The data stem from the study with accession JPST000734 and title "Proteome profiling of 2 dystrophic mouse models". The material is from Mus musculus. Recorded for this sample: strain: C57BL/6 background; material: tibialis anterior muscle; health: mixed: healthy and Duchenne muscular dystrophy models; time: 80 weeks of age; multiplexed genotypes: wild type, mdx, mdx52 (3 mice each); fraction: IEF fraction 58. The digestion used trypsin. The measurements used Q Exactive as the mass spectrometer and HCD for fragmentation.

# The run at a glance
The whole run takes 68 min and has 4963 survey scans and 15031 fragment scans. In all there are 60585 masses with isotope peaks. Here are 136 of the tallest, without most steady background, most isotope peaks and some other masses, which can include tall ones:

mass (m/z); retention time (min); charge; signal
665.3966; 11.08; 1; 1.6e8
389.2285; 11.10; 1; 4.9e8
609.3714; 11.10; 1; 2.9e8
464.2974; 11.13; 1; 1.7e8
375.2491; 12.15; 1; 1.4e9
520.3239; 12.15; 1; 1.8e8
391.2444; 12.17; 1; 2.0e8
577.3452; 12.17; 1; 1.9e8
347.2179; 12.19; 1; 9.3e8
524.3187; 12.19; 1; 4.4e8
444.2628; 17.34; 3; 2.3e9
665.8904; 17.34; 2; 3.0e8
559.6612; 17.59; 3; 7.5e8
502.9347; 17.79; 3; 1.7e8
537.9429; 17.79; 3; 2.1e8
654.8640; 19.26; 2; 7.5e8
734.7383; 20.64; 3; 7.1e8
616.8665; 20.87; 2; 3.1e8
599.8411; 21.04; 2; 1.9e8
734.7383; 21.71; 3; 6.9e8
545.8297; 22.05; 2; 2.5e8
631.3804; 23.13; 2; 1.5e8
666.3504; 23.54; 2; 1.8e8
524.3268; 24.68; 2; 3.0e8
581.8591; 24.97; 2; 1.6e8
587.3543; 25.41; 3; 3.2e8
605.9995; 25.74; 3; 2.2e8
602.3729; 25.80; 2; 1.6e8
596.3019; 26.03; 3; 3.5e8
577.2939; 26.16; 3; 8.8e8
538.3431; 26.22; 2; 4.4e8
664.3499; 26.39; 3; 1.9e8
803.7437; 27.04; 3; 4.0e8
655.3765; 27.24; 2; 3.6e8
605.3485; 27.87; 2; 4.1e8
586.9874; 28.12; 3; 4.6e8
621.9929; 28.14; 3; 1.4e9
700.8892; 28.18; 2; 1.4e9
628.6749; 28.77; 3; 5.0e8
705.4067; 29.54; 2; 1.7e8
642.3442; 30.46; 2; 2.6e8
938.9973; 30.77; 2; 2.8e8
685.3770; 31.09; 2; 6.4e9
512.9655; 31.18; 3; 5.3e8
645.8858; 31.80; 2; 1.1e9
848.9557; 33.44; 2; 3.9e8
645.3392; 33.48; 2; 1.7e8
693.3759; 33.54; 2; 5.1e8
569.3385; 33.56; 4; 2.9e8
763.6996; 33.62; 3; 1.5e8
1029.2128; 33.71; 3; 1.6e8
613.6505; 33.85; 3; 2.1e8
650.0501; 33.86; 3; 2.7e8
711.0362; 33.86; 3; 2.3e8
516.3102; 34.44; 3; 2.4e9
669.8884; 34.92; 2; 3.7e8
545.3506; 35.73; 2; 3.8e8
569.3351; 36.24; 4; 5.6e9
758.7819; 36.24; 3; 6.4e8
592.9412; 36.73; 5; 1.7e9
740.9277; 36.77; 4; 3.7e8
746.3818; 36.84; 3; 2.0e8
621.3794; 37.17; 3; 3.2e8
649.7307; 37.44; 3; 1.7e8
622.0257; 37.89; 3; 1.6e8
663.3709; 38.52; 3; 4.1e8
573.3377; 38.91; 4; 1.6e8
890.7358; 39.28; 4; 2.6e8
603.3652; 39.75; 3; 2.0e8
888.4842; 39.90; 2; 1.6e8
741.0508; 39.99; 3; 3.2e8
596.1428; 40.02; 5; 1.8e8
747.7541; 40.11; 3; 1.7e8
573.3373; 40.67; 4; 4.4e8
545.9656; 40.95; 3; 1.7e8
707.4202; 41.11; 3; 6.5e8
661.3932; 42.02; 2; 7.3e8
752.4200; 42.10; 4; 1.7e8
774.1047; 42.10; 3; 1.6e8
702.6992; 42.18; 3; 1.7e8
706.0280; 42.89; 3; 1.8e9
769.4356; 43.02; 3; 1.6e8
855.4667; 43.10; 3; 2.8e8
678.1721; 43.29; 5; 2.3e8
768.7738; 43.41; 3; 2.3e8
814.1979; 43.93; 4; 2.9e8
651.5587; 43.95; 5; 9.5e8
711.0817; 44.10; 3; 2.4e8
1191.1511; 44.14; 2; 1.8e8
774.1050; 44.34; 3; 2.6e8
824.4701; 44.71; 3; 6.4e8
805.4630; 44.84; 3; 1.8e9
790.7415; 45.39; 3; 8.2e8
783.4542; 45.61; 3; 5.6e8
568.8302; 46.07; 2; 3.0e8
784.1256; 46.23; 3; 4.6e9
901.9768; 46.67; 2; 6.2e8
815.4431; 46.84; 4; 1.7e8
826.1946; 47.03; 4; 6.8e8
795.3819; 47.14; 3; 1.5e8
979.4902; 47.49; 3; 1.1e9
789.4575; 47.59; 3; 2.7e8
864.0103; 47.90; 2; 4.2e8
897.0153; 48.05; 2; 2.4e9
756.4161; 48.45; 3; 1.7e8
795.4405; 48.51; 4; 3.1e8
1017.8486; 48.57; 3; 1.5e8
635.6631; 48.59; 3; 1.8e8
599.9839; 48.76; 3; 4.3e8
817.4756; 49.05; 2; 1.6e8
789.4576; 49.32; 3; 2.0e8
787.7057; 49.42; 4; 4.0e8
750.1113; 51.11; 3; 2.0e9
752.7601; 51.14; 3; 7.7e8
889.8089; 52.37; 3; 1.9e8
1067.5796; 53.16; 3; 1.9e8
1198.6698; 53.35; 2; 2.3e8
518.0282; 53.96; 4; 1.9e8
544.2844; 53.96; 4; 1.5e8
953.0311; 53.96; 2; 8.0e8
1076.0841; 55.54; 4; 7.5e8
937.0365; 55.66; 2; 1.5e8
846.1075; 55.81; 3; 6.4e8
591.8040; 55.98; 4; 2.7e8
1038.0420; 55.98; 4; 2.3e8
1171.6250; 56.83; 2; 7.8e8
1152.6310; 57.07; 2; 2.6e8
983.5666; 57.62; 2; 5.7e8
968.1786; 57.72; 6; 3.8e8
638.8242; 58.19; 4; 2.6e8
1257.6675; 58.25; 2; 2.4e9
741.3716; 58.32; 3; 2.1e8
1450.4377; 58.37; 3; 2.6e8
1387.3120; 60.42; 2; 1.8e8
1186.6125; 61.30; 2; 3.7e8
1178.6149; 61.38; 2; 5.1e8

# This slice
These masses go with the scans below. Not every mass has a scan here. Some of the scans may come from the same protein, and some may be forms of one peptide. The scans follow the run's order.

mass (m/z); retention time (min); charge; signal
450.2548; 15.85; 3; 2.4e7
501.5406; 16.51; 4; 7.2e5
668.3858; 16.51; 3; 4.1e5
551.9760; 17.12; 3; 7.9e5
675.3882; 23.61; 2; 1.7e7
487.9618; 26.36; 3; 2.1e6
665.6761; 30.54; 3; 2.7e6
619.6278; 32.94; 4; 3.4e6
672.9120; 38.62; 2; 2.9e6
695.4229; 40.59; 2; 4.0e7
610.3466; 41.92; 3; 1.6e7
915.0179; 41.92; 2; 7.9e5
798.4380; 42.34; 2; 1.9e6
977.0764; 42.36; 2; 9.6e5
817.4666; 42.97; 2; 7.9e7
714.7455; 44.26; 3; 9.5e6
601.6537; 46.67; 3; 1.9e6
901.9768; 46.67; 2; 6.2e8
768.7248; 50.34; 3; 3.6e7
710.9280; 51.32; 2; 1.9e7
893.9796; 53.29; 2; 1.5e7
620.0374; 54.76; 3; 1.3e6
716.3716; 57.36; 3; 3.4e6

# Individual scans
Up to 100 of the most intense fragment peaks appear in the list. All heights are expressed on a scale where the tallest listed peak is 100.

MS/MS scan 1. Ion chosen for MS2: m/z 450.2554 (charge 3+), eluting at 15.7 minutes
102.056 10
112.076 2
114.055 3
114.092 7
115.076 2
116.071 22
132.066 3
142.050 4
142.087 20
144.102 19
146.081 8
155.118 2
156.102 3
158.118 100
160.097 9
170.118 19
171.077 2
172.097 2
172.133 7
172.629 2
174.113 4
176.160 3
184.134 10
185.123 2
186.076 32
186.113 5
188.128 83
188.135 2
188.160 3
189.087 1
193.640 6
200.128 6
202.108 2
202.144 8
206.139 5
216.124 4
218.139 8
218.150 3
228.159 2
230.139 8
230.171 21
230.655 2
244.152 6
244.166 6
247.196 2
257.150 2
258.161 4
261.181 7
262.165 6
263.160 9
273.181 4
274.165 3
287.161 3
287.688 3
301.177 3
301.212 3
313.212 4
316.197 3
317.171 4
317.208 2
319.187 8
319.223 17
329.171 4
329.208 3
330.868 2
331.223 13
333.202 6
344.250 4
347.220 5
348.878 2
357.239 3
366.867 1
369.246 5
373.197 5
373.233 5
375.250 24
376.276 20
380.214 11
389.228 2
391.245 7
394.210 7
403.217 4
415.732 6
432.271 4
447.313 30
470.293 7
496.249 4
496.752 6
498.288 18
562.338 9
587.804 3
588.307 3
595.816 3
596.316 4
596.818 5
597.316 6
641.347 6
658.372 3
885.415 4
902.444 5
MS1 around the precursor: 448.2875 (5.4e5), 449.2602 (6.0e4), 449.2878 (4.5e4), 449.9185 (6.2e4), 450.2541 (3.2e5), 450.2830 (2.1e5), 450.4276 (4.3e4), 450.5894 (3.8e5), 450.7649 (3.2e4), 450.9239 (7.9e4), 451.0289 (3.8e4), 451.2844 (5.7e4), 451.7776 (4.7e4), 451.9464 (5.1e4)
Assigned peaks: E immonium (102.056) | b(1) 2+ (193.640) | tag ion (230.171) | b(2) 2+ (258.161) | y(1) (376.276) | b(4) 2+ (394.210) | y(2) (447.313) | b(2)-NH3 (498.288) | y(3) (562.338) | b(3)-NH3 (641.347) | b(3) (658.372) | b(5)-NH3 (885.415) | b(5) (902.444)
Proposed peptide: (tmt)-REE(me)EDAK(tmt) 0.40; or other 0.60
Protein: Troponin T, fast skeletal muscle (Tnnt3, Q9QZ47), if the peptide is right

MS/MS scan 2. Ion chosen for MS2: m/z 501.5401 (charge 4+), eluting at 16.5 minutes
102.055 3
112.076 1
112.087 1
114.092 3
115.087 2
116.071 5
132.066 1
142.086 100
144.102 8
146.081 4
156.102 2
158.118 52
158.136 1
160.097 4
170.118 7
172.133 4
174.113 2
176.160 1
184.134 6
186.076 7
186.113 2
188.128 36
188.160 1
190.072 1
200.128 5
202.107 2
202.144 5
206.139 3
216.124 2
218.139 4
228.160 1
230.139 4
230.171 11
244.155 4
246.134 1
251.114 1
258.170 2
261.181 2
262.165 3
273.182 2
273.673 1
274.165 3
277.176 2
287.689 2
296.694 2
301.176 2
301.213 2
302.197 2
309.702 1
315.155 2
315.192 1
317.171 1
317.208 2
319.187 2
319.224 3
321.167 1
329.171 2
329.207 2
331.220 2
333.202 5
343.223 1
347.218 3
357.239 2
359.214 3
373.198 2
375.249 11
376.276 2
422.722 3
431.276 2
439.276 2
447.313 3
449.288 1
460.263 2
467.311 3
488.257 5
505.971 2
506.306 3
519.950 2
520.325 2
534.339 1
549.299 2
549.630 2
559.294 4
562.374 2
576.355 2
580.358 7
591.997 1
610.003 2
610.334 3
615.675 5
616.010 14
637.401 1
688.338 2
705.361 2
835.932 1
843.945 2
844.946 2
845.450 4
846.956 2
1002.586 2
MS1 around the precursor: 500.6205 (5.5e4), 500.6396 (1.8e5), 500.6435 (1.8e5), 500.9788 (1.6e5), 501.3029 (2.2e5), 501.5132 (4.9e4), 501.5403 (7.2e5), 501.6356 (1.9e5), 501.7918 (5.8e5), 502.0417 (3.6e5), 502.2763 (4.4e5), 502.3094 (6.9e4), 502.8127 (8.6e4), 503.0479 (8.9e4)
Assigned peaks: E immonium (102.055) | R-NH3 immonium (112.087) | tag ion (230.171) | a(1) (331.220) | b(1) (359.214) | y(1) (376.276) | b(5) 2+ (422.722) | y(7) 3+ (439.276) | y(2) (447.313) | a(2) (460.263) | y(4) 2+ (467.311) | b(2) (488.257) | y(9) 3+ (505.971) | y(9) 3+ M+1 (506.306) | b(3) (559.294) | y(3) (576.355) | y(6) 2+ (580.358) | b(4) (688.338)
Proposed peptide: (tmt)-EEAERPEK(tmt)EAK(tmt) 0.90
Protein: Glucosidase 2 subunit beta (Prkcsh, O08795)

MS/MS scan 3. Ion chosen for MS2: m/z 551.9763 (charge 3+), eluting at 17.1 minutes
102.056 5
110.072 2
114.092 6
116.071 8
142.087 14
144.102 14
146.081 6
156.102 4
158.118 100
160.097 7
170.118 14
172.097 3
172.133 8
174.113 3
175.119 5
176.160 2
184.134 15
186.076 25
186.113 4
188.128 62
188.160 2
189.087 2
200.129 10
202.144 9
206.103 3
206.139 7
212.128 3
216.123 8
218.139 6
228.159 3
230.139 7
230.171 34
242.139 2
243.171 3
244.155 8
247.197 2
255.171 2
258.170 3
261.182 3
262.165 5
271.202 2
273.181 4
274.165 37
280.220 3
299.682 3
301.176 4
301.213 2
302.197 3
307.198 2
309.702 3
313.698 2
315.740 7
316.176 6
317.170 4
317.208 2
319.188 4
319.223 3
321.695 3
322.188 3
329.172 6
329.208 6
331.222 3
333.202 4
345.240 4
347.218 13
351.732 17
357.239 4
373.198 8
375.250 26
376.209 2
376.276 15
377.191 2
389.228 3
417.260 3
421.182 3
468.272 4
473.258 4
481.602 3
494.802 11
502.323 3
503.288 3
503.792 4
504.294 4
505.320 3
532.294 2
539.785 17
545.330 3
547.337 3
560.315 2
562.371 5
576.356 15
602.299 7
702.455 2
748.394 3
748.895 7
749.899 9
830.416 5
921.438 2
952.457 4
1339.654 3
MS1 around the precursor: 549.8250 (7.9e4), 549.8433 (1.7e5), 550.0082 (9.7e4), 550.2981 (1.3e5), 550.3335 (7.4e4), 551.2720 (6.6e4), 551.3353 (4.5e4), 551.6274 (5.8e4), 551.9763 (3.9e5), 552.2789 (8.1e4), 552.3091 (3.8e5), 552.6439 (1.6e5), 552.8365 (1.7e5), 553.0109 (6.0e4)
Assigned peaks: E immonium (102.056) | tag ion (230.171) | y(2)-H2O 2+ (244.155) | b(2) 2+ (351.732) | y(1) (376.276) | y(2) (505.320) | b(5) 2+ (539.785) | y(3) (576.356) | b(2) (702.455) | y(6) (952.457)
Proposed peptide: (tmt)-K(tmt)DTC(cam)DAEK(tmt) 0.85; or other 0.15
Protein: E3 ubiquitin-protein ligase UBR3 (Ubr3, Q5U430)

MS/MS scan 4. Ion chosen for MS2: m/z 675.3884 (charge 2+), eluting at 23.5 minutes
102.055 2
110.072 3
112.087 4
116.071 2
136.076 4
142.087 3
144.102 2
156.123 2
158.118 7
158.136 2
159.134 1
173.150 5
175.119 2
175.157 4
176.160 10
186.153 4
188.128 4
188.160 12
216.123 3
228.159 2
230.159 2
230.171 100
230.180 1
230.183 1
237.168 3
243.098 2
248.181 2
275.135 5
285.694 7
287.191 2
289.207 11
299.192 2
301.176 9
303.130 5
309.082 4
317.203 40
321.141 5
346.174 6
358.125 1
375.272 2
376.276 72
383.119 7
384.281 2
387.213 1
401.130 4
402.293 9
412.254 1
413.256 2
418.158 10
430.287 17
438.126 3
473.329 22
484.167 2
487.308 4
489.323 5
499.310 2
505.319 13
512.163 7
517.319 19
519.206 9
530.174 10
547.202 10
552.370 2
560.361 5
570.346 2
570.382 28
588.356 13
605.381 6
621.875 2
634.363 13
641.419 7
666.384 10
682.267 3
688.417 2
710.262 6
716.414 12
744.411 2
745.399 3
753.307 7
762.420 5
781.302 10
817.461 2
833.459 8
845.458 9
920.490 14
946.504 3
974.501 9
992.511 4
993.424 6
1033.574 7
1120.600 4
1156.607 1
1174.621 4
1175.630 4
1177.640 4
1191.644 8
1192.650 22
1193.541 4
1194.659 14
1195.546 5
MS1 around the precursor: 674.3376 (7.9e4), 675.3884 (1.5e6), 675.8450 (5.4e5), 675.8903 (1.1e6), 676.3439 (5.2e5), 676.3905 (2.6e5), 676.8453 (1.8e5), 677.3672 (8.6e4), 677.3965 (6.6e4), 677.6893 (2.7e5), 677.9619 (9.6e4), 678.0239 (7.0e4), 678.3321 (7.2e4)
Assigned peaks: E immonium (102.055) | tag ion (230.171) | a(1) (289.207) | b(1) (317.203) | y(1) (376.276) | a(2) (402.293) | b(2) (430.287) | y(2)-H2O (487.308) | a(3) (489.323) | b(3)-H2O (499.310) | y(2) (505.319) | b(3) (517.319) | a(4) (560.361) | b(4)-H2O (570.346) | b(4) (588.356) | y(3) (634.363) | precursor-H2O 2+ (666.384) | a(5) (688.417) | b(5) (716.414) | y(4)-H2O (744.411) | y(4)-NH3 (745.399) | y(4) (762.420) | a(6) (817.461) | y(5) (833.459) | b(6) (845.458) | y(6) (920.490) | a(7) (946.504) | b(7) (974.501) | y(7) (1033.574)
Proposed peptide: (tmt)-SLSAQEEK(tmt) 0.99
Protein: Spectrin alpha chain, non-erythrocytic 1 (Sptan1, P16546)

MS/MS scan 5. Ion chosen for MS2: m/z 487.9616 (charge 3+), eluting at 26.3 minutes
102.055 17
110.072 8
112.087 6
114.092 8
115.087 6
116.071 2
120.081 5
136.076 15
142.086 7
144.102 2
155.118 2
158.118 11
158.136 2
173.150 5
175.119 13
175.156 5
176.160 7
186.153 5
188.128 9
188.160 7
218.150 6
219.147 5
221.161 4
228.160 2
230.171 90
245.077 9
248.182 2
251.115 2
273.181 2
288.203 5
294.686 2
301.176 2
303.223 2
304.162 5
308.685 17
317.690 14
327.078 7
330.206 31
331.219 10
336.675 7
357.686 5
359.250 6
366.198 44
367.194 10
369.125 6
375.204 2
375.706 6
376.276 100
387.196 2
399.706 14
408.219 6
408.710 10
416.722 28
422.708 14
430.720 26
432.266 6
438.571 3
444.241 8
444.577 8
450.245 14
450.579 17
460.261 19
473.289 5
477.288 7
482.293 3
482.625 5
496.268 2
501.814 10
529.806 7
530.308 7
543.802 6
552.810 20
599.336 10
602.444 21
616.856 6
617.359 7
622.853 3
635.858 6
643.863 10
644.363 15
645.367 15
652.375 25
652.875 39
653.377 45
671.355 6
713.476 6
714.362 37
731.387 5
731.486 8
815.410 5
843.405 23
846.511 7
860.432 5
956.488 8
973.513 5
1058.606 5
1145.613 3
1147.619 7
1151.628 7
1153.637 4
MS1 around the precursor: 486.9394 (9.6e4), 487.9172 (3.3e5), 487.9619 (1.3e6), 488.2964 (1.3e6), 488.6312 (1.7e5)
Assigned peaks: E immonium (102.055) | R-NH3 immonium (112.087) | tag ion (230.171) | a(1) (303.223) | b(3) 2+ (308.685) | b(1) (331.219) | b(4)-NH3 2+ (357.686) | y(1)-NH3 (359.250) | b(4) 2+ (366.198) | y(1) (376.276) | b(5) 2+ (430.720) | a(2) (432.266) | b(2) (460.261) | y(6) 2+ (501.814) | b(7) 2+ (543.802) | b(3)-NH3 (599.336) | y(3) (602.444) | y(4)-H2O (713.476) | b(4)-NH3 (714.362) | b(4) (731.387) | y(4) (731.486) | b(5)-NH3 (843.405) | y(5) (846.511) | b(5) (860.432) | b(6)-NH3 (956.488) | b(6) (973.513)
Proposed peptide: (tmt)-TERDELLK(tmt) 0.99
Protein: Programmed cell death 6-interacting protein (Pdcd6ip, Q9WU78)

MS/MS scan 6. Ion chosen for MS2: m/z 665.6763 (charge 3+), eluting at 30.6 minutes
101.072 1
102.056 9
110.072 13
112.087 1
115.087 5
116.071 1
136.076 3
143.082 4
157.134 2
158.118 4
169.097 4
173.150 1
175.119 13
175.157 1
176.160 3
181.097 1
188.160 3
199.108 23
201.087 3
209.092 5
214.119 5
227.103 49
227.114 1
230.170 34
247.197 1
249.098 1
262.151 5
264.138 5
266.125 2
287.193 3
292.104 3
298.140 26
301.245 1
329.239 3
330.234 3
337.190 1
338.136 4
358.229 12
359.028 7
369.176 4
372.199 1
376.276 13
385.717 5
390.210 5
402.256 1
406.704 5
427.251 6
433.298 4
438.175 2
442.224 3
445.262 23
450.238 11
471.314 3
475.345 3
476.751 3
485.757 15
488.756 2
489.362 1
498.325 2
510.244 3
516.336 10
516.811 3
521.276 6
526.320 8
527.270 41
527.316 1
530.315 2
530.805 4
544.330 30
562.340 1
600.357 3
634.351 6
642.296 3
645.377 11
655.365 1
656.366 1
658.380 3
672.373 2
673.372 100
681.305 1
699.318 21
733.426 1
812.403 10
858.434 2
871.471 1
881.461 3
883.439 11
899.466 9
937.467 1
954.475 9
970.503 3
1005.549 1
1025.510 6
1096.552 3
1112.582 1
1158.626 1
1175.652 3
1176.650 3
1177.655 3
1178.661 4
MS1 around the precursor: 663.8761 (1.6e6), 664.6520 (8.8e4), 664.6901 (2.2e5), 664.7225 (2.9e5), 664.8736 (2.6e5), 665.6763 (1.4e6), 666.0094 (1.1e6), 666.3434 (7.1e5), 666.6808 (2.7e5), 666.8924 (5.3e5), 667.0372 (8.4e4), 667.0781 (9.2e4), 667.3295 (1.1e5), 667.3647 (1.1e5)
Assigned peaks: Q immonium (101.072) | E immonium (102.056) | H immonium (110.072) | R-NH3 immonium (112.087) | internal AA-CO (115.087) | internal AA (143.082) | y(1) (175.119) | internal EP-CO (199.108) | internal EA (201.087) | internal EP-H2O (209.092) | internal AAA (214.119) | internal EP (227.103) | tag ion (230.170) | y(2) (262.151) | y(4) 2+ (264.138) | internal HQ (266.125) | b(1) (287.193) | internal PEA (298.140) | a(2) (330.234) | b(2) (358.229) | internal PEAA (369.176) | y(3)-H2O (372.199) | y(3) (390.210) | y(7) 2+ (406.704) | b(3)-H2O (427.251) | internal GDHQ (438.175) | y(8) 2+ (442.224) | b(3) (445.262) | y(4)-NH3 (510.244) | a(4) (516.336) | b(4)-H2O (526.320) | y(4) (527.270) | b(4) (544.330) | y(5) (642.296) | a(5) (645.377) | b(5)-H2O (655.365) | b(5) (673.372) | y(6)-H2O (681.305) | y(6) (699.318) | y(7) (812.403) | b(16)-H2O 2+ (858.434) | a(7) (871.471) | b(7)-H2O (881.461) | y(8) (883.439) | b(7) (899.466) | y(9) (954.475) | b(8) (970.503) | y(10) (1025.510) | y(11) (1096.552) | b(10) (1112.582)
Proposed peptide: (tmt)-GASVEPEAAAALGDHQSR 0.99
Protein: Nebulin-related-anchoring protein (Nrap, Q80XB4)

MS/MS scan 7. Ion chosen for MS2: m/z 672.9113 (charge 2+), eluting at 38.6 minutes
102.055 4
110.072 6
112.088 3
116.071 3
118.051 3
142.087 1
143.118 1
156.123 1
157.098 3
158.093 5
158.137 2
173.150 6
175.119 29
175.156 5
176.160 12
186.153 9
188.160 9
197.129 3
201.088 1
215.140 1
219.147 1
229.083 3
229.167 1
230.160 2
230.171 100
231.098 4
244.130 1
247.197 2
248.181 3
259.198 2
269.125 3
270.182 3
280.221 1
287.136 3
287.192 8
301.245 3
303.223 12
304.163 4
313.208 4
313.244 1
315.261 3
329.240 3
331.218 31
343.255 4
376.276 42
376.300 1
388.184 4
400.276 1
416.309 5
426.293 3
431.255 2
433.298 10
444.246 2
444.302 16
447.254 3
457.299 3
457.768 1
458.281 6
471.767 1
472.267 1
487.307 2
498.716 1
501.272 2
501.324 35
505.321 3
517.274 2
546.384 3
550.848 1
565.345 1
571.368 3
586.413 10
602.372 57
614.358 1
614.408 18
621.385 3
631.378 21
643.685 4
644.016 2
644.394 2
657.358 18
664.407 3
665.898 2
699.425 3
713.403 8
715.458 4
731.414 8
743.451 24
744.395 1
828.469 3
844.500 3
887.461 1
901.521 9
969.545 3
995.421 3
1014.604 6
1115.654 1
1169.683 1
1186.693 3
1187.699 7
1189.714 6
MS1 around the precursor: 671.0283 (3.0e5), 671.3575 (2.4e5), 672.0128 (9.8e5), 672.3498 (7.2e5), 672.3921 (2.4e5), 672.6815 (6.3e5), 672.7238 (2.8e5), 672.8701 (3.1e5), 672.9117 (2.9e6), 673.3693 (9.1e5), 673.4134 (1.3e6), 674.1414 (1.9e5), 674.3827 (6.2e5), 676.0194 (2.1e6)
Assigned peaks: E immonium (102.055) | tag ion (230.171) | a(1) (303.223) | b(1) (331.218) | y(1) (376.276) | a(2) (416.309) | b(2)-H2O (426.293) | b(2) (444.302) | y(2)-H2O (487.307) | b(3) (501.324) | y(2) (505.321) | a(4) (586.413) | y(3) (602.372) | b(4) (614.408) | y(4)-H2O (713.403) | a(5) (715.458) | y(4) (731.414) | b(5) (743.451) | y(5) (844.500) | y(6) (901.521) | b(7) (969.545) | y(7) (1014.604)
Proposed peptide: (tmt)-TLGIEPEK(tmt) 0.99
Protein: THUMP domain-containing protein 1 (Thumpd1, Q99J36)

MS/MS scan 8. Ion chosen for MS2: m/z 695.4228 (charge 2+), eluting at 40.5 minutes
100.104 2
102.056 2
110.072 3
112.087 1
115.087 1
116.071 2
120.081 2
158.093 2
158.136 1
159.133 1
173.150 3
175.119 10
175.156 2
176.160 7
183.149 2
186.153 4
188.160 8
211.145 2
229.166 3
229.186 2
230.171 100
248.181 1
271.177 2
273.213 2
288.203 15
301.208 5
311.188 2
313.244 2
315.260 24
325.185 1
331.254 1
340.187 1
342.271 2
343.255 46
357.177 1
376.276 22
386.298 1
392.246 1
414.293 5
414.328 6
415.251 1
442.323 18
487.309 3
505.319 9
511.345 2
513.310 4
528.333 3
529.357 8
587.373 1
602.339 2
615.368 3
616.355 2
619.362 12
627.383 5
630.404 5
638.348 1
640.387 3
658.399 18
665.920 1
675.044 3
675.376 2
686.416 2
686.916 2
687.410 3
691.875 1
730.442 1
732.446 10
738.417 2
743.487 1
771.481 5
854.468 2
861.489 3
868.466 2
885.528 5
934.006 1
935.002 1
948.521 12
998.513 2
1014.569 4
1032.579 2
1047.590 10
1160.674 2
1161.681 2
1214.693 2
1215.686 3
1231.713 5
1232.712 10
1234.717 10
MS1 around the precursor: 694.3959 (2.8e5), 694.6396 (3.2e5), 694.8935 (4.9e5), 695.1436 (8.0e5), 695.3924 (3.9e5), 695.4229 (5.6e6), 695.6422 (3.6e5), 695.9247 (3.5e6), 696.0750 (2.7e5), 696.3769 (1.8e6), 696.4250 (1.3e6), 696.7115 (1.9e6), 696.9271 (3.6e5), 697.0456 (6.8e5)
Assigned peaks: E immonium (102.056) | tag ion (230.171) | a(1) (315.260) | b(1) (343.255) | internal ELN (357.177) | y(1) (376.276) | a(2) (414.328) | b(2) (442.323) | y(2)-H2O (487.309) | y(2) (505.319) | b(3)-H2O (511.345) | b(3) (529.357) | y(3)-NH3 (602.339) | y(3) (619.362) | a(4) (630.404) | b(4)-H2O (640.387) | b(4) (658.399) | precursor-H2O 2+ (686.416) | precursor-H2O 2+ M+1 (686.916) | y(4) (732.446) | a(5) (743.487) | b(5) (771.481) | y(5) (861.489) | b(6) (885.528) | y(6) (948.521) | b(7) (1014.569) | y(7) (1047.590)
Proposed peptide: (tmt)-LVSELNEK(tmt) 0.99
Protein: Kinectin (Ktn1, Q61595)

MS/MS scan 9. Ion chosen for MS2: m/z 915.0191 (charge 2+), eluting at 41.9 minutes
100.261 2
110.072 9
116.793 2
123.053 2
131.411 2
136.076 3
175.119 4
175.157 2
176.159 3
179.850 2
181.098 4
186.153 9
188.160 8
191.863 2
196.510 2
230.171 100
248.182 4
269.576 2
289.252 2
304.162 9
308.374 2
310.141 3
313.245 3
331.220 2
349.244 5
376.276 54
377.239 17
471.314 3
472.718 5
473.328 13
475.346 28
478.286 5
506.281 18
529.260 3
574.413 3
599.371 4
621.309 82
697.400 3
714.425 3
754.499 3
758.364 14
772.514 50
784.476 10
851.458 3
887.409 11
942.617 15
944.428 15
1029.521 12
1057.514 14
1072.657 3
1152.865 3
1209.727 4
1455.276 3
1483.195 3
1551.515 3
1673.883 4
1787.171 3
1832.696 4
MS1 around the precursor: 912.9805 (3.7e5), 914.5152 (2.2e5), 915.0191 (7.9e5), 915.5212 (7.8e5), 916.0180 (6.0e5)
Assigned peaks: H immonium (110.072) | tag ion (230.171) | a(1) (349.244) | y(1) (376.276) | b(1) (377.239) | b(6) 2+ (472.718) | y(2) (475.346) | a(2) (478.286) | b(2) (506.281) | b(7) 2+ (529.260) | y(3) (574.413) | b(3) (621.309) | y(5)-H2O (754.499) | b(4) (758.364) | y(5) (772.514) | b(5) (887.409) | y(7) (942.617) | b(6) (944.428) | a(7) (1029.521) | b(7) (1057.514)
Proposed peptide: (tmt)-FEDHEGLPTVVK(tmt) 0.99
Protein: Cysteine--tRNA ligase, cytoplasmic (Cars1, Q9ER72)

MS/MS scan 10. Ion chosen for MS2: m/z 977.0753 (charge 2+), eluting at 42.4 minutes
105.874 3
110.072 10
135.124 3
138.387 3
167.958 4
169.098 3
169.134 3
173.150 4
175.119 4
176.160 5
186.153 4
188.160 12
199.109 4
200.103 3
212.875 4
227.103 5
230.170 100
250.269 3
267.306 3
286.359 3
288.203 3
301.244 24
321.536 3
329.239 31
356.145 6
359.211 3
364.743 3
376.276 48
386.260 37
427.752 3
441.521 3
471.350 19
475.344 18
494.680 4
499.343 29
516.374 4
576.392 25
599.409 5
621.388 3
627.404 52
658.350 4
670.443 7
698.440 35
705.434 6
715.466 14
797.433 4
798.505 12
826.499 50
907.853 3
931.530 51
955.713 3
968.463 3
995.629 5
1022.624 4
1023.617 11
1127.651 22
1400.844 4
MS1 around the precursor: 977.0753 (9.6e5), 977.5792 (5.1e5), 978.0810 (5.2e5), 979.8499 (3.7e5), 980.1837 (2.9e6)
Assigned peaks: internal PE-CO (199.109) | internal QA (200.103) | internal PE (227.103) | tag ion (230.170) | a(1) (301.244) | b(1) (329.239) | internal PEE (356.145) | y(1) (376.276) | b(2) (386.260) | a(3) (471.350) | y(2) (475.344) | b(3) (499.343) | y(3) (576.392) | a(4) (599.409) | b(4) (627.404) | a(5) (670.443) | b(5) (698.440) | y(4) (705.434) | a(6) (798.505) | b(6) (826.499) | y(6) (931.530) | b(8) (1022.624) | y(8) (1127.651)
Proposed peptide: (tmt)-VGLQAQPVPEETVK(tmt) 0.99
Protein: Ankyrin-3 (Ank3, G5E8K5)

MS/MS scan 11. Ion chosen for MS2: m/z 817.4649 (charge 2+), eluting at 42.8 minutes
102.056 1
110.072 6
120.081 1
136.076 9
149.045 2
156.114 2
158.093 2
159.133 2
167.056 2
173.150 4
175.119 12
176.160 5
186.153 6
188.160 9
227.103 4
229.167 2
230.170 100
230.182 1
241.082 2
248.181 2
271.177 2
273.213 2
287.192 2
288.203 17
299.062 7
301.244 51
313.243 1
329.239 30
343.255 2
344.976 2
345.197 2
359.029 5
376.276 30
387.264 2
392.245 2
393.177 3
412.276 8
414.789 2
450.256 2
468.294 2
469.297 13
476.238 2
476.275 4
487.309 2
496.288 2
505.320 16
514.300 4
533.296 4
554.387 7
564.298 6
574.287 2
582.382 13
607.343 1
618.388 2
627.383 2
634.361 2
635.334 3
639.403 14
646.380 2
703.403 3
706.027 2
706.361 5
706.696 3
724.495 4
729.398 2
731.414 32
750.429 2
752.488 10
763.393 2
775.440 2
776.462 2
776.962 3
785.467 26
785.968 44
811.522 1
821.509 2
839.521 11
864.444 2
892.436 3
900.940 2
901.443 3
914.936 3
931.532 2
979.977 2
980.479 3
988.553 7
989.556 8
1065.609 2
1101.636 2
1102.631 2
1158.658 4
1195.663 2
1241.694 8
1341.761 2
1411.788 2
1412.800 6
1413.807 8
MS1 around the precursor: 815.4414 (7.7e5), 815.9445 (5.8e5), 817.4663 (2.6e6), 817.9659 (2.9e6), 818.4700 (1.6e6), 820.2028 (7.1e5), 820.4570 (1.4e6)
Assigned peaks: E immonium (102.056) | tag ion (230.170) | a(1) (301.244) | b(1) (329.239) | y(1) (376.276) | b(2)-CH4SO (412.276) | b(3)-CH4SO (469.297) | b(2) (476.275) | y(2)-H2O (487.309) | y(2) (505.320) | b(3) (533.296) | b(4)-CH4SO (582.382) | a(4) (618.388) | y(3) (634.361) | b(5)-CH4SO (639.403) | b(4) (646.380) | b(5) (703.403) | y(4) (731.414) | b(6)-CH4SO (752.488) | precursor-CH4SO 2+ (785.467) | precursor-CH4SO 2+ M+1 (785.968) | b(7)-CH4SO (839.521) | y(6) (931.532) | y(7) (988.553) | y(7) M+1 (989.556) | b(9)-CH4SO (1065.609) | y(8) (1101.636) | y(8) M+1 (1102.631) | y(9) (1158.658) | y(10)-CH4SO (1241.694)
Proposed peptide: (tmt)-VM(ox)GLGLSPEEK(tmt) 0.99
Protein: Apoptosis-inducing factor 1, mitochondrial (Aifm1, Q9Z0X1)

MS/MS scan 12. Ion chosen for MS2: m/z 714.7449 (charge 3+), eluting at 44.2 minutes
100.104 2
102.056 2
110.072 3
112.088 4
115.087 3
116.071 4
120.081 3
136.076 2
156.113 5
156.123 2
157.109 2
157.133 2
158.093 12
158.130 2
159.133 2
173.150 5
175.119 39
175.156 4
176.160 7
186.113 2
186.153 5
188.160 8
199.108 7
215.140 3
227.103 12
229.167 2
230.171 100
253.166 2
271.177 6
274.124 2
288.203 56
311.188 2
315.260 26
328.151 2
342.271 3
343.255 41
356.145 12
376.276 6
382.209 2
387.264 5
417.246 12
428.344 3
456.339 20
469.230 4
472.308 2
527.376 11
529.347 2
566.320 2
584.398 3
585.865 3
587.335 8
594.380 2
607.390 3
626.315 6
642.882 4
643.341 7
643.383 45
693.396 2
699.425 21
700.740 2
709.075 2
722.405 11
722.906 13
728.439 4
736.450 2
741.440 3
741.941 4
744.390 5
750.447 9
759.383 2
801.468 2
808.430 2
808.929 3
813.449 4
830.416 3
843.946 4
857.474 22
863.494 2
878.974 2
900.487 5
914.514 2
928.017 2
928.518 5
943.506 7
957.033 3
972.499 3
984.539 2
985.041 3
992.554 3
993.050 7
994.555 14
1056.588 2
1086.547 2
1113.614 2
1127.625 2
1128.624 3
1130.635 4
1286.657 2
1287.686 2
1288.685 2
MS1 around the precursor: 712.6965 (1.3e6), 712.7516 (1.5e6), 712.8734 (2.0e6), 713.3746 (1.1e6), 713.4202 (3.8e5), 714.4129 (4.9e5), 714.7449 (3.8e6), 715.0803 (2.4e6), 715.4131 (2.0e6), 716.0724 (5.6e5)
Assigned peaks: E immonium (102.056) | R-NH3 immonium (112.088) | y(1)-H2O (157.109) | y(1)-NH3 (158.093) | y(1) (175.119) | internal TP (199.108) | internal IT (215.140) | internal PE (227.103) | tag ion (230.171) | y(2)-NH3 (271.177) | y(2) (288.203) | a(1) (315.260) | internal TPE (328.151) | b(1) (343.255) | internal PEE (356.145) | y(3) (417.246) | a(2) (428.344) | b(2) (456.339) | internal PEEL (469.230) | internal K(tmt)N (472.308) | b(3) (527.376) | b(4) (584.398) | b(7) 2+ (585.865) | internal DK(tmt)N (587.335) | y(5)-NH3 (626.315) | y(5) (643.341) | b(8) 2+ (643.383) | b(5) (699.425) | precursor-NH3 3+ (709.075) | y(10) 2+ (722.405) | y(10) 2+ M+1 (722.906) | b(10)-H2O 2+ (741.440) | b(10)-H2O 2+ M+1 (741.941) | y(6) (744.390) | b(10) 2+ (750.447) | y(12) 2+ (808.430) | y(12) 2+ M+1 (808.929) | y(13) 2+ (843.946) | y(7) (857.474) | b(12) 2+ (863.494) | y(14) 2+ (900.487) | b(13) 2+ (928.017) | y(8) (972.499) | y(9) (1086.547)
Proposed peptide: (tmt)-ILAGDK(tmt)NDITPEELR 0.75; or other 0.25

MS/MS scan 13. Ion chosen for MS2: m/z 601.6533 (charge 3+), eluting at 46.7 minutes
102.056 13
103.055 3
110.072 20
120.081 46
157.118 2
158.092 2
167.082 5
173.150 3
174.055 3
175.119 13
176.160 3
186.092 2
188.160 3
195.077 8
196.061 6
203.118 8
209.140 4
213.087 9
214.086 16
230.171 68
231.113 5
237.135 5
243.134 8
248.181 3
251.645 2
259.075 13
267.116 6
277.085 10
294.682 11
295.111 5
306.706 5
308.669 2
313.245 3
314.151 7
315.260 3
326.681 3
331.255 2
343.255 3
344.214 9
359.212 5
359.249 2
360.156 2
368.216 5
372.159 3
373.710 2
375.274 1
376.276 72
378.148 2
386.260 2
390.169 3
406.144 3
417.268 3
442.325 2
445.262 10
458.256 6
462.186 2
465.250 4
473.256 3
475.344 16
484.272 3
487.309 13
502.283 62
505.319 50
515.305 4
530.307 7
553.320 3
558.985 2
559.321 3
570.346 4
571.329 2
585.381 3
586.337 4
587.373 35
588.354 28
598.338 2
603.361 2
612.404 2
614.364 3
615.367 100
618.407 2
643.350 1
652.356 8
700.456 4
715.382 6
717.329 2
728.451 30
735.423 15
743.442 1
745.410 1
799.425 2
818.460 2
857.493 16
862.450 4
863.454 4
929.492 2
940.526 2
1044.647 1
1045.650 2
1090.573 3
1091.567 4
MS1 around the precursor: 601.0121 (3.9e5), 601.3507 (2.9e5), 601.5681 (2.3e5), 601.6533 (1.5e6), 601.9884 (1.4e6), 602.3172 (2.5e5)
Assigned peaks: E immonium (102.056) | F immonium (120.081) | tag ion (230.171) | internal IE (243.134) | internal EM(ox)-H2O (259.075) | internal M(ox)F-CO (267.116) | internal EM(ox) (277.085) | y(3)-CH4SO 2+ (294.682) | internal M(ox)F (295.111) | y(3) 2+ (326.681) | b(1) (344.214) | y(1)-NH3 (359.249) | internal IEM(ox)-H2O (372.159) | y(1) (376.276) | internal IEM(ox) (390.169) | a(2) (417.268) | b(2) (445.262) | b(3)-H2O (484.272) | y(2)-H2O (487.309) | b(3) (502.283) | y(2) (505.319) | a(4) (587.373) | y(3)-CH4SO (588.354) | b(4)-NH3 (598.338) | b(4) (615.367) | y(3) (652.356) | a(5) (700.456) | b(5) (728.451) | y(4)-CH4SO (735.423) | y(4) (799.425) | b(6) (857.493) | b(7)-CH4SO (940.526)
Proposed peptide: (tmt)-NTGIIEM(ox)FM(ox)EK(tmt) 0.99
Protein: Myomesin-1 (Myom1, Q62234)
Likely co-fragmented peptide: (tmt)-ENLEFIDVHVK(tmt) (3+), giving b(2) (473.256) | y(2) (475.344) | b(3) (586.337) | y(3) (612.404) | b(4) (715.382) | b(5) (862.450)

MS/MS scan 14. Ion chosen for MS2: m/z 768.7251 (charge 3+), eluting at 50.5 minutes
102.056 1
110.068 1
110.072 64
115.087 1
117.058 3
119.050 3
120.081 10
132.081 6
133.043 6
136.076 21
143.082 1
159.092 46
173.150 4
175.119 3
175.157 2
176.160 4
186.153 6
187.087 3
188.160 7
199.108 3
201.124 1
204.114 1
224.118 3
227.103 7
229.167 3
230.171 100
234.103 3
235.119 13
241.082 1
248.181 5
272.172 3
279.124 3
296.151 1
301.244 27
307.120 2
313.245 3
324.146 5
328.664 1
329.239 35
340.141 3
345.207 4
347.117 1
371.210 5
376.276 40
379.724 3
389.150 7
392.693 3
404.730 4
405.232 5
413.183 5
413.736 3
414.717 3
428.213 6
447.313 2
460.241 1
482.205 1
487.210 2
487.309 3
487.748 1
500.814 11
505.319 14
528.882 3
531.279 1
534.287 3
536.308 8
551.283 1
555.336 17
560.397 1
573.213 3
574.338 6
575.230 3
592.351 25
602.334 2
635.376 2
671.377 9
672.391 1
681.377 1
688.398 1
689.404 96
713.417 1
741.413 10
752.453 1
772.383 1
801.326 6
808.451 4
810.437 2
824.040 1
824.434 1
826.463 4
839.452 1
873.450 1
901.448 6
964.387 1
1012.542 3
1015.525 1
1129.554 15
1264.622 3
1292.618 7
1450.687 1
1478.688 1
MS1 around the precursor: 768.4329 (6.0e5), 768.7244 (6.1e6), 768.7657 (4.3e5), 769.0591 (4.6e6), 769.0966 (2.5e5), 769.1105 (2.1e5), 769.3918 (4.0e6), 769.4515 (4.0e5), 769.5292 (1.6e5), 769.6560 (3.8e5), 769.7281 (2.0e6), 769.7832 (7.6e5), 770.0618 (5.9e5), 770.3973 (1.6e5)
Assigned peaks: E immonium (102.056) | H immonium (110.072) | C(cam) immonium (133.043) | Y immonium (136.076) | W immonium (159.092) | internal PE-CO (199.108) | internal PE (227.103) | tag ion (230.171) | internal HP (235.119) | internal WH-CO (296.151) | a(1) (301.244) | internal WH (324.146) | b(1) (329.239) | y(4) 2+ (345.207) | internal WC(cam) (347.117) | y(1) (376.276) | internal C(cam)LD (389.150) | y(5)-H2O 2+ (404.730) | internal PEW (413.183) | y(5) 2+ (413.736) | internal YWH (487.210) | y(2)-H2O (487.309) | y(2) (505.319) | b(3) (555.336) | internal PEWC(cam) (573.213) | y(3)-H2O (574.338) | internal WC(cam)LD (575.230) | y(3) (592.351) | y(4) (689.404) | a(4) (713.417) | b(4) (741.413) | internal PEWC(cam)LD (801.326) | y(5)-H2O (808.451) | y(5) (826.463) | a(5) (873.450) | b(5) (901.448) | y(6) (1012.542) | b(7) (1129.554) | a(8) (1264.622) | b(8) (1292.618) | b(9) (1478.688)
Proposed peptide: (tmt)-VPEWC(cam)LDYWHPSEK(tmt) 0.99
Protein: NADH dehydrogenase [ubiquinone] 1 beta subcomplex subunit 9 (Ndufb9, Q9CQJ8)

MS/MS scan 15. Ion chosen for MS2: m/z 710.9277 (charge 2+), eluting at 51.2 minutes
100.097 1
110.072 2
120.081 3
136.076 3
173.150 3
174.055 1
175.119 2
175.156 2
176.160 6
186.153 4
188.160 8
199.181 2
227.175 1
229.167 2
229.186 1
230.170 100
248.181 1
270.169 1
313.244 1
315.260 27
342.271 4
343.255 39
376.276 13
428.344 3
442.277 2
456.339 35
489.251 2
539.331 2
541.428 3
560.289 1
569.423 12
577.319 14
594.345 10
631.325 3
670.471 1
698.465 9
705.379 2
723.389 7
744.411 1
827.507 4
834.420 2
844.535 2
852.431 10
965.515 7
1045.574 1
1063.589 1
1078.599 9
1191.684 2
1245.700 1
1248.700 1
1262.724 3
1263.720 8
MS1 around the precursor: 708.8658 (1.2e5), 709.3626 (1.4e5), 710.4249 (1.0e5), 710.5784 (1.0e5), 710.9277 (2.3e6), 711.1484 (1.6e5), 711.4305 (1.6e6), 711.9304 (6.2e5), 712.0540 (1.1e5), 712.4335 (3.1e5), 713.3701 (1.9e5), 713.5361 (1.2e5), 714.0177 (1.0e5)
Assigned peaks: internal LI-CO (199.181) | internal LI (227.175) | tag ion (230.170) | a(1) (315.260) | b(1) (343.255) | y(1) (376.276) | a(2) (428.344) | b(2) (456.339) | a(3) (541.428) | b(3) (569.423) | y(2)-NH3 (577.319) | y(2) (594.345) | a(4) (670.471) | b(4) (698.465) | y(3)-H2O (705.379) | y(3) (723.389) | b(5) (827.507) | y(4)-H2O (834.420) | y(4) (852.431) | y(5) (965.515) | b(6) (1045.574) | y(6) (1078.599)
Proposed peptide: (tmt)-ILIEEW(diox)K(tmt) 0.90
Protein: Glucosidase 2 subunit beta (Prkcsh, O08795)

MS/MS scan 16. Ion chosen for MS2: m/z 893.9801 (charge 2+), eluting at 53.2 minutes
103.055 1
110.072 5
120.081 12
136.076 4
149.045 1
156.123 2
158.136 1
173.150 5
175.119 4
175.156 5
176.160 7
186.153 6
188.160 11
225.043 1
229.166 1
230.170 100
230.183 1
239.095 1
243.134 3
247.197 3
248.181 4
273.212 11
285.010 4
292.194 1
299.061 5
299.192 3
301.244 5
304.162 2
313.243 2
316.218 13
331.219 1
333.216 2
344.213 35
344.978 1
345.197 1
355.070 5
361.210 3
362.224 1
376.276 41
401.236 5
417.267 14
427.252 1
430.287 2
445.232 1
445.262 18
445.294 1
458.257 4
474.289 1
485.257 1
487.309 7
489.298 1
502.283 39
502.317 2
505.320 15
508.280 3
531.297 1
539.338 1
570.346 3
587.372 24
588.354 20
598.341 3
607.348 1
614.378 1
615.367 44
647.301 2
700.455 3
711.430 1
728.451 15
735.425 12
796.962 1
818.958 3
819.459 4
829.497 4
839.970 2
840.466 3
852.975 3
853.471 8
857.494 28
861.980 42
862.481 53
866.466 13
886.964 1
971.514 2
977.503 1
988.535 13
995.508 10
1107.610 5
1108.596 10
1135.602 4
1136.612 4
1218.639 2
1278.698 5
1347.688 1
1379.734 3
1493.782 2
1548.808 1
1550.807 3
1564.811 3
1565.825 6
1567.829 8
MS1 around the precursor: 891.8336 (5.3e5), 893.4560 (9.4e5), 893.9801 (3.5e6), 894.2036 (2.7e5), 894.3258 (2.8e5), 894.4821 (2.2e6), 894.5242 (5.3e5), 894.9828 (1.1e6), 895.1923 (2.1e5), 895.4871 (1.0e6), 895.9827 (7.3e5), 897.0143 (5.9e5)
Relative to scan 13, this peptide measures about 15.99 Da lighter. Shared peaks include that scan's b(1), b(2), b(3), b(4), b(5), b(6), y(1) and y(2).
Assigned peaks: F immonium (120.081) | tag ion (230.170) | a(1) (316.218) | b(1) (344.213) | y(1) (376.276) | a(2) (417.267) | b(2)-H2O (427.252) | b(2) (445.262) | a(3) (474.289) | b(3)-NH3 (485.257) | y(2)-H2O (487.309) | b(3) (502.283) | y(2) (505.320) | a(4) (587.372) | y(3)-CH4SO (588.354) | b(4)-NH3 (598.341) | b(4) (615.367) | a(5) (700.455) | b(5)-NH3 (711.430) | b(5) (728.451) | y(4)-CH4SO (735.425) | a(6) (829.497) | b(6)-NH3 (840.466) | b(6) (857.494) | precursor-CH4SO 2+ (861.980) | precursor-CH4SO 2+ M+1 (862.481) | y(5)-CH4SO (866.466) | b(7)-NH3 (971.514) | b(7) (988.535) | y(6)-CH4SO (995.508) | a(8) (1107.610) | y(7)-CH4SO (1108.596) | b(8) (1135.602) | b(8) M+1 (1136.612) | b(9)-CH4SO (1218.639) | y(9)-CH4SO (1278.698) | b(10)-CH4SO (1347.688)
Proposed peptide: (tmt)-NTGIIEMFM(ox)EK(tmt) 0.99
Protein: Myomesin-1 (Myom1, Q62234)

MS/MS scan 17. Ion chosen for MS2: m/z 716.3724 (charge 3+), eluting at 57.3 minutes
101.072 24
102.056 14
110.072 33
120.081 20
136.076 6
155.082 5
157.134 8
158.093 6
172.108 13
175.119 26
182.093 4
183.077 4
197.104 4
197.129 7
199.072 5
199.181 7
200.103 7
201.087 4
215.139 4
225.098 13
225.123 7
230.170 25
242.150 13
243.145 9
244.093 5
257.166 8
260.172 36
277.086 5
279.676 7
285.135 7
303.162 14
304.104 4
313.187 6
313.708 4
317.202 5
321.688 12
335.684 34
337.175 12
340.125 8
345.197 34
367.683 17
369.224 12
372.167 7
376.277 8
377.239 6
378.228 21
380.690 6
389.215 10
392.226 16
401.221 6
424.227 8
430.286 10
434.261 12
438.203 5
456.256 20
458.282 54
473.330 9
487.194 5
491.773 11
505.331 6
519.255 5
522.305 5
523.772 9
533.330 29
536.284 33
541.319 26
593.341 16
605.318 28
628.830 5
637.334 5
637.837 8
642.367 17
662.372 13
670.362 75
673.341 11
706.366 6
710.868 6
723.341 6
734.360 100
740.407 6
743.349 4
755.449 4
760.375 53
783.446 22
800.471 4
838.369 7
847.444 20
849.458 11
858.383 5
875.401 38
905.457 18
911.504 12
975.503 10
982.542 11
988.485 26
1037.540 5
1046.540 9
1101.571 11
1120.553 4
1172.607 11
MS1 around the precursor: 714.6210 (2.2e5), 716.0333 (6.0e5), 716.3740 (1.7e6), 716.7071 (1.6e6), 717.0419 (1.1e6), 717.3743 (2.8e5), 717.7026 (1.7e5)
Assigned peaks: Q immonium (101.072) | E immonium (102.056) | H immonium (110.072) | F immonium (120.081) | y(1)-NH3 (158.093) | internal QA-CO (172.108) | y(1) (175.119) | internal SH-CO (197.104) | internal QA (200.103) | internal SH (225.098) | tag ion (230.170) | internal LQ (242.150) | internal M(ox)E (277.086) | internal HF (285.135) | internal LQA (313.187) | a(1) (317.202) | y(5) 2+ (337.175) | internal DSH (340.125) | b(1) (345.197) | internal SHF (372.167) | y(6) 2+ (380.690) | y(3) (389.215) | a(2) (430.286) | y(7) 2+ (438.203) | b(2) (458.282) | internal DSHF (487.194) | y(4)-NH3 (519.255) | y(4) (536.284) | b(3)-CH4SO (541.319) | b(3) (605.318) | b(4)-CH4SO (670.362) | y(5) (673.341) | a(4) (706.366) | b(4) (734.360) | y(6)-NH3 (743.349) | y(6) (760.375) | b(5)-CH4SO (783.446) | b(5) (847.444) | y(7)-NH3 (858.383) | y(7) (875.401) | b(6)-CH4SO (911.504) | b(6) (975.503) | b(7)-CH4SO (982.542) | y(8) (988.485) | b(7) (1046.540) | y(9) (1101.571) | y(10) (1172.607)
Proposed peptide: (tmt)-DLM(ox)ELQALIDSHFE(me)AR 0.75; or (tmt)-DLM(ox)ELQALIDSHFEAR(me) 0.05; or other 0.20
Protein: Troponin T, fast skeletal muscle (Tnnt3, Q9QZ47)

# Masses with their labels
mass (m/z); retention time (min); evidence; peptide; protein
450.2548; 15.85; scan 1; (tmt)-REE(me)EDAK(tmt) (only a guess); Tnnt3, if the peptide is right
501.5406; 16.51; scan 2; (tmt)-EEAERPEK(tmt)EAK(tmt); Prkcsh
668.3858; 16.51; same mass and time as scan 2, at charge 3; (tmt)-EEAERPEK(tmt)EAK(tmt); Prkcsh
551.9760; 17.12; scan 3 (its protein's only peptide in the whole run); (tmt)-K(tmt)DTC(cam)DAEK(tmt); Ubr3 (rests on one peptide)
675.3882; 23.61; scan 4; (tmt)-SLSAQEEK(tmt); Sptan1
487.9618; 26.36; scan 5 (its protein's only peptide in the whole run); (tmt)-TERDELLK(tmt); Pdcd6ip (rests on one peptide)
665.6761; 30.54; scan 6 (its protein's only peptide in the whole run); (tmt)-GASVEPEAAAALGDHQSR; Nrap (rests on one peptide)
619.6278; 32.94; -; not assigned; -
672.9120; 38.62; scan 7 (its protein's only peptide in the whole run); (tmt)-TLGIEPEK(tmt); Thumpd1 (rests on one peptide)
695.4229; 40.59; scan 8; (tmt)-LVSELNEK(tmt); Ktn1
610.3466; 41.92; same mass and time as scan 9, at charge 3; (tmt)-FEDHEGLPTVVK(tmt); Cars1
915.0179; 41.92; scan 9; (tmt)-FEDHEGLPTVVK(tmt); Cars1
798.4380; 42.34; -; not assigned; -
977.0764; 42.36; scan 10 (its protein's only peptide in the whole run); (tmt)-VGLQAQPVPEETVK(tmt); Ank3 (rests on one peptide)
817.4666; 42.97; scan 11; (tmt)-VM(ox)GLGLSPEEK(tmt); Aifm1
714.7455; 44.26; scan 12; (tmt)-ILAGDK(tmt)NDITPEELR (uncertain); -
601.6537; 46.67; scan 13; (tmt)-NTGIIEM(ox)FM(ox)EK(tmt); Myom1
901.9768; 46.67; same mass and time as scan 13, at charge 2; (tmt)-NTGIIEM(ox)FM(ox)EK(tmt); Myom1
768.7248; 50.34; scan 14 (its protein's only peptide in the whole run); (tmt)-VPEWC(cam)LDYWHPSEK(tmt); Ndufb9 (rests on one peptide)
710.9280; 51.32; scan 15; (tmt)-ILIEEW(diox)K(tmt); Prkcsh
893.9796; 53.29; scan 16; (tmt)-NTGIIEMFM(ox)EK(tmt); Myom1
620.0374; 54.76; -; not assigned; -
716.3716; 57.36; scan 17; (tmt)-DLM(ox)ELQALIDSHFE(me)AR (site uncertain); Tnnt3

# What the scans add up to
- Scans 2 and 15: 2 peptides of Glucosidase 2 subunit beta (Prkcsh, O08795). These scans cover residues 143-149 and 181-191 of its 521 residues.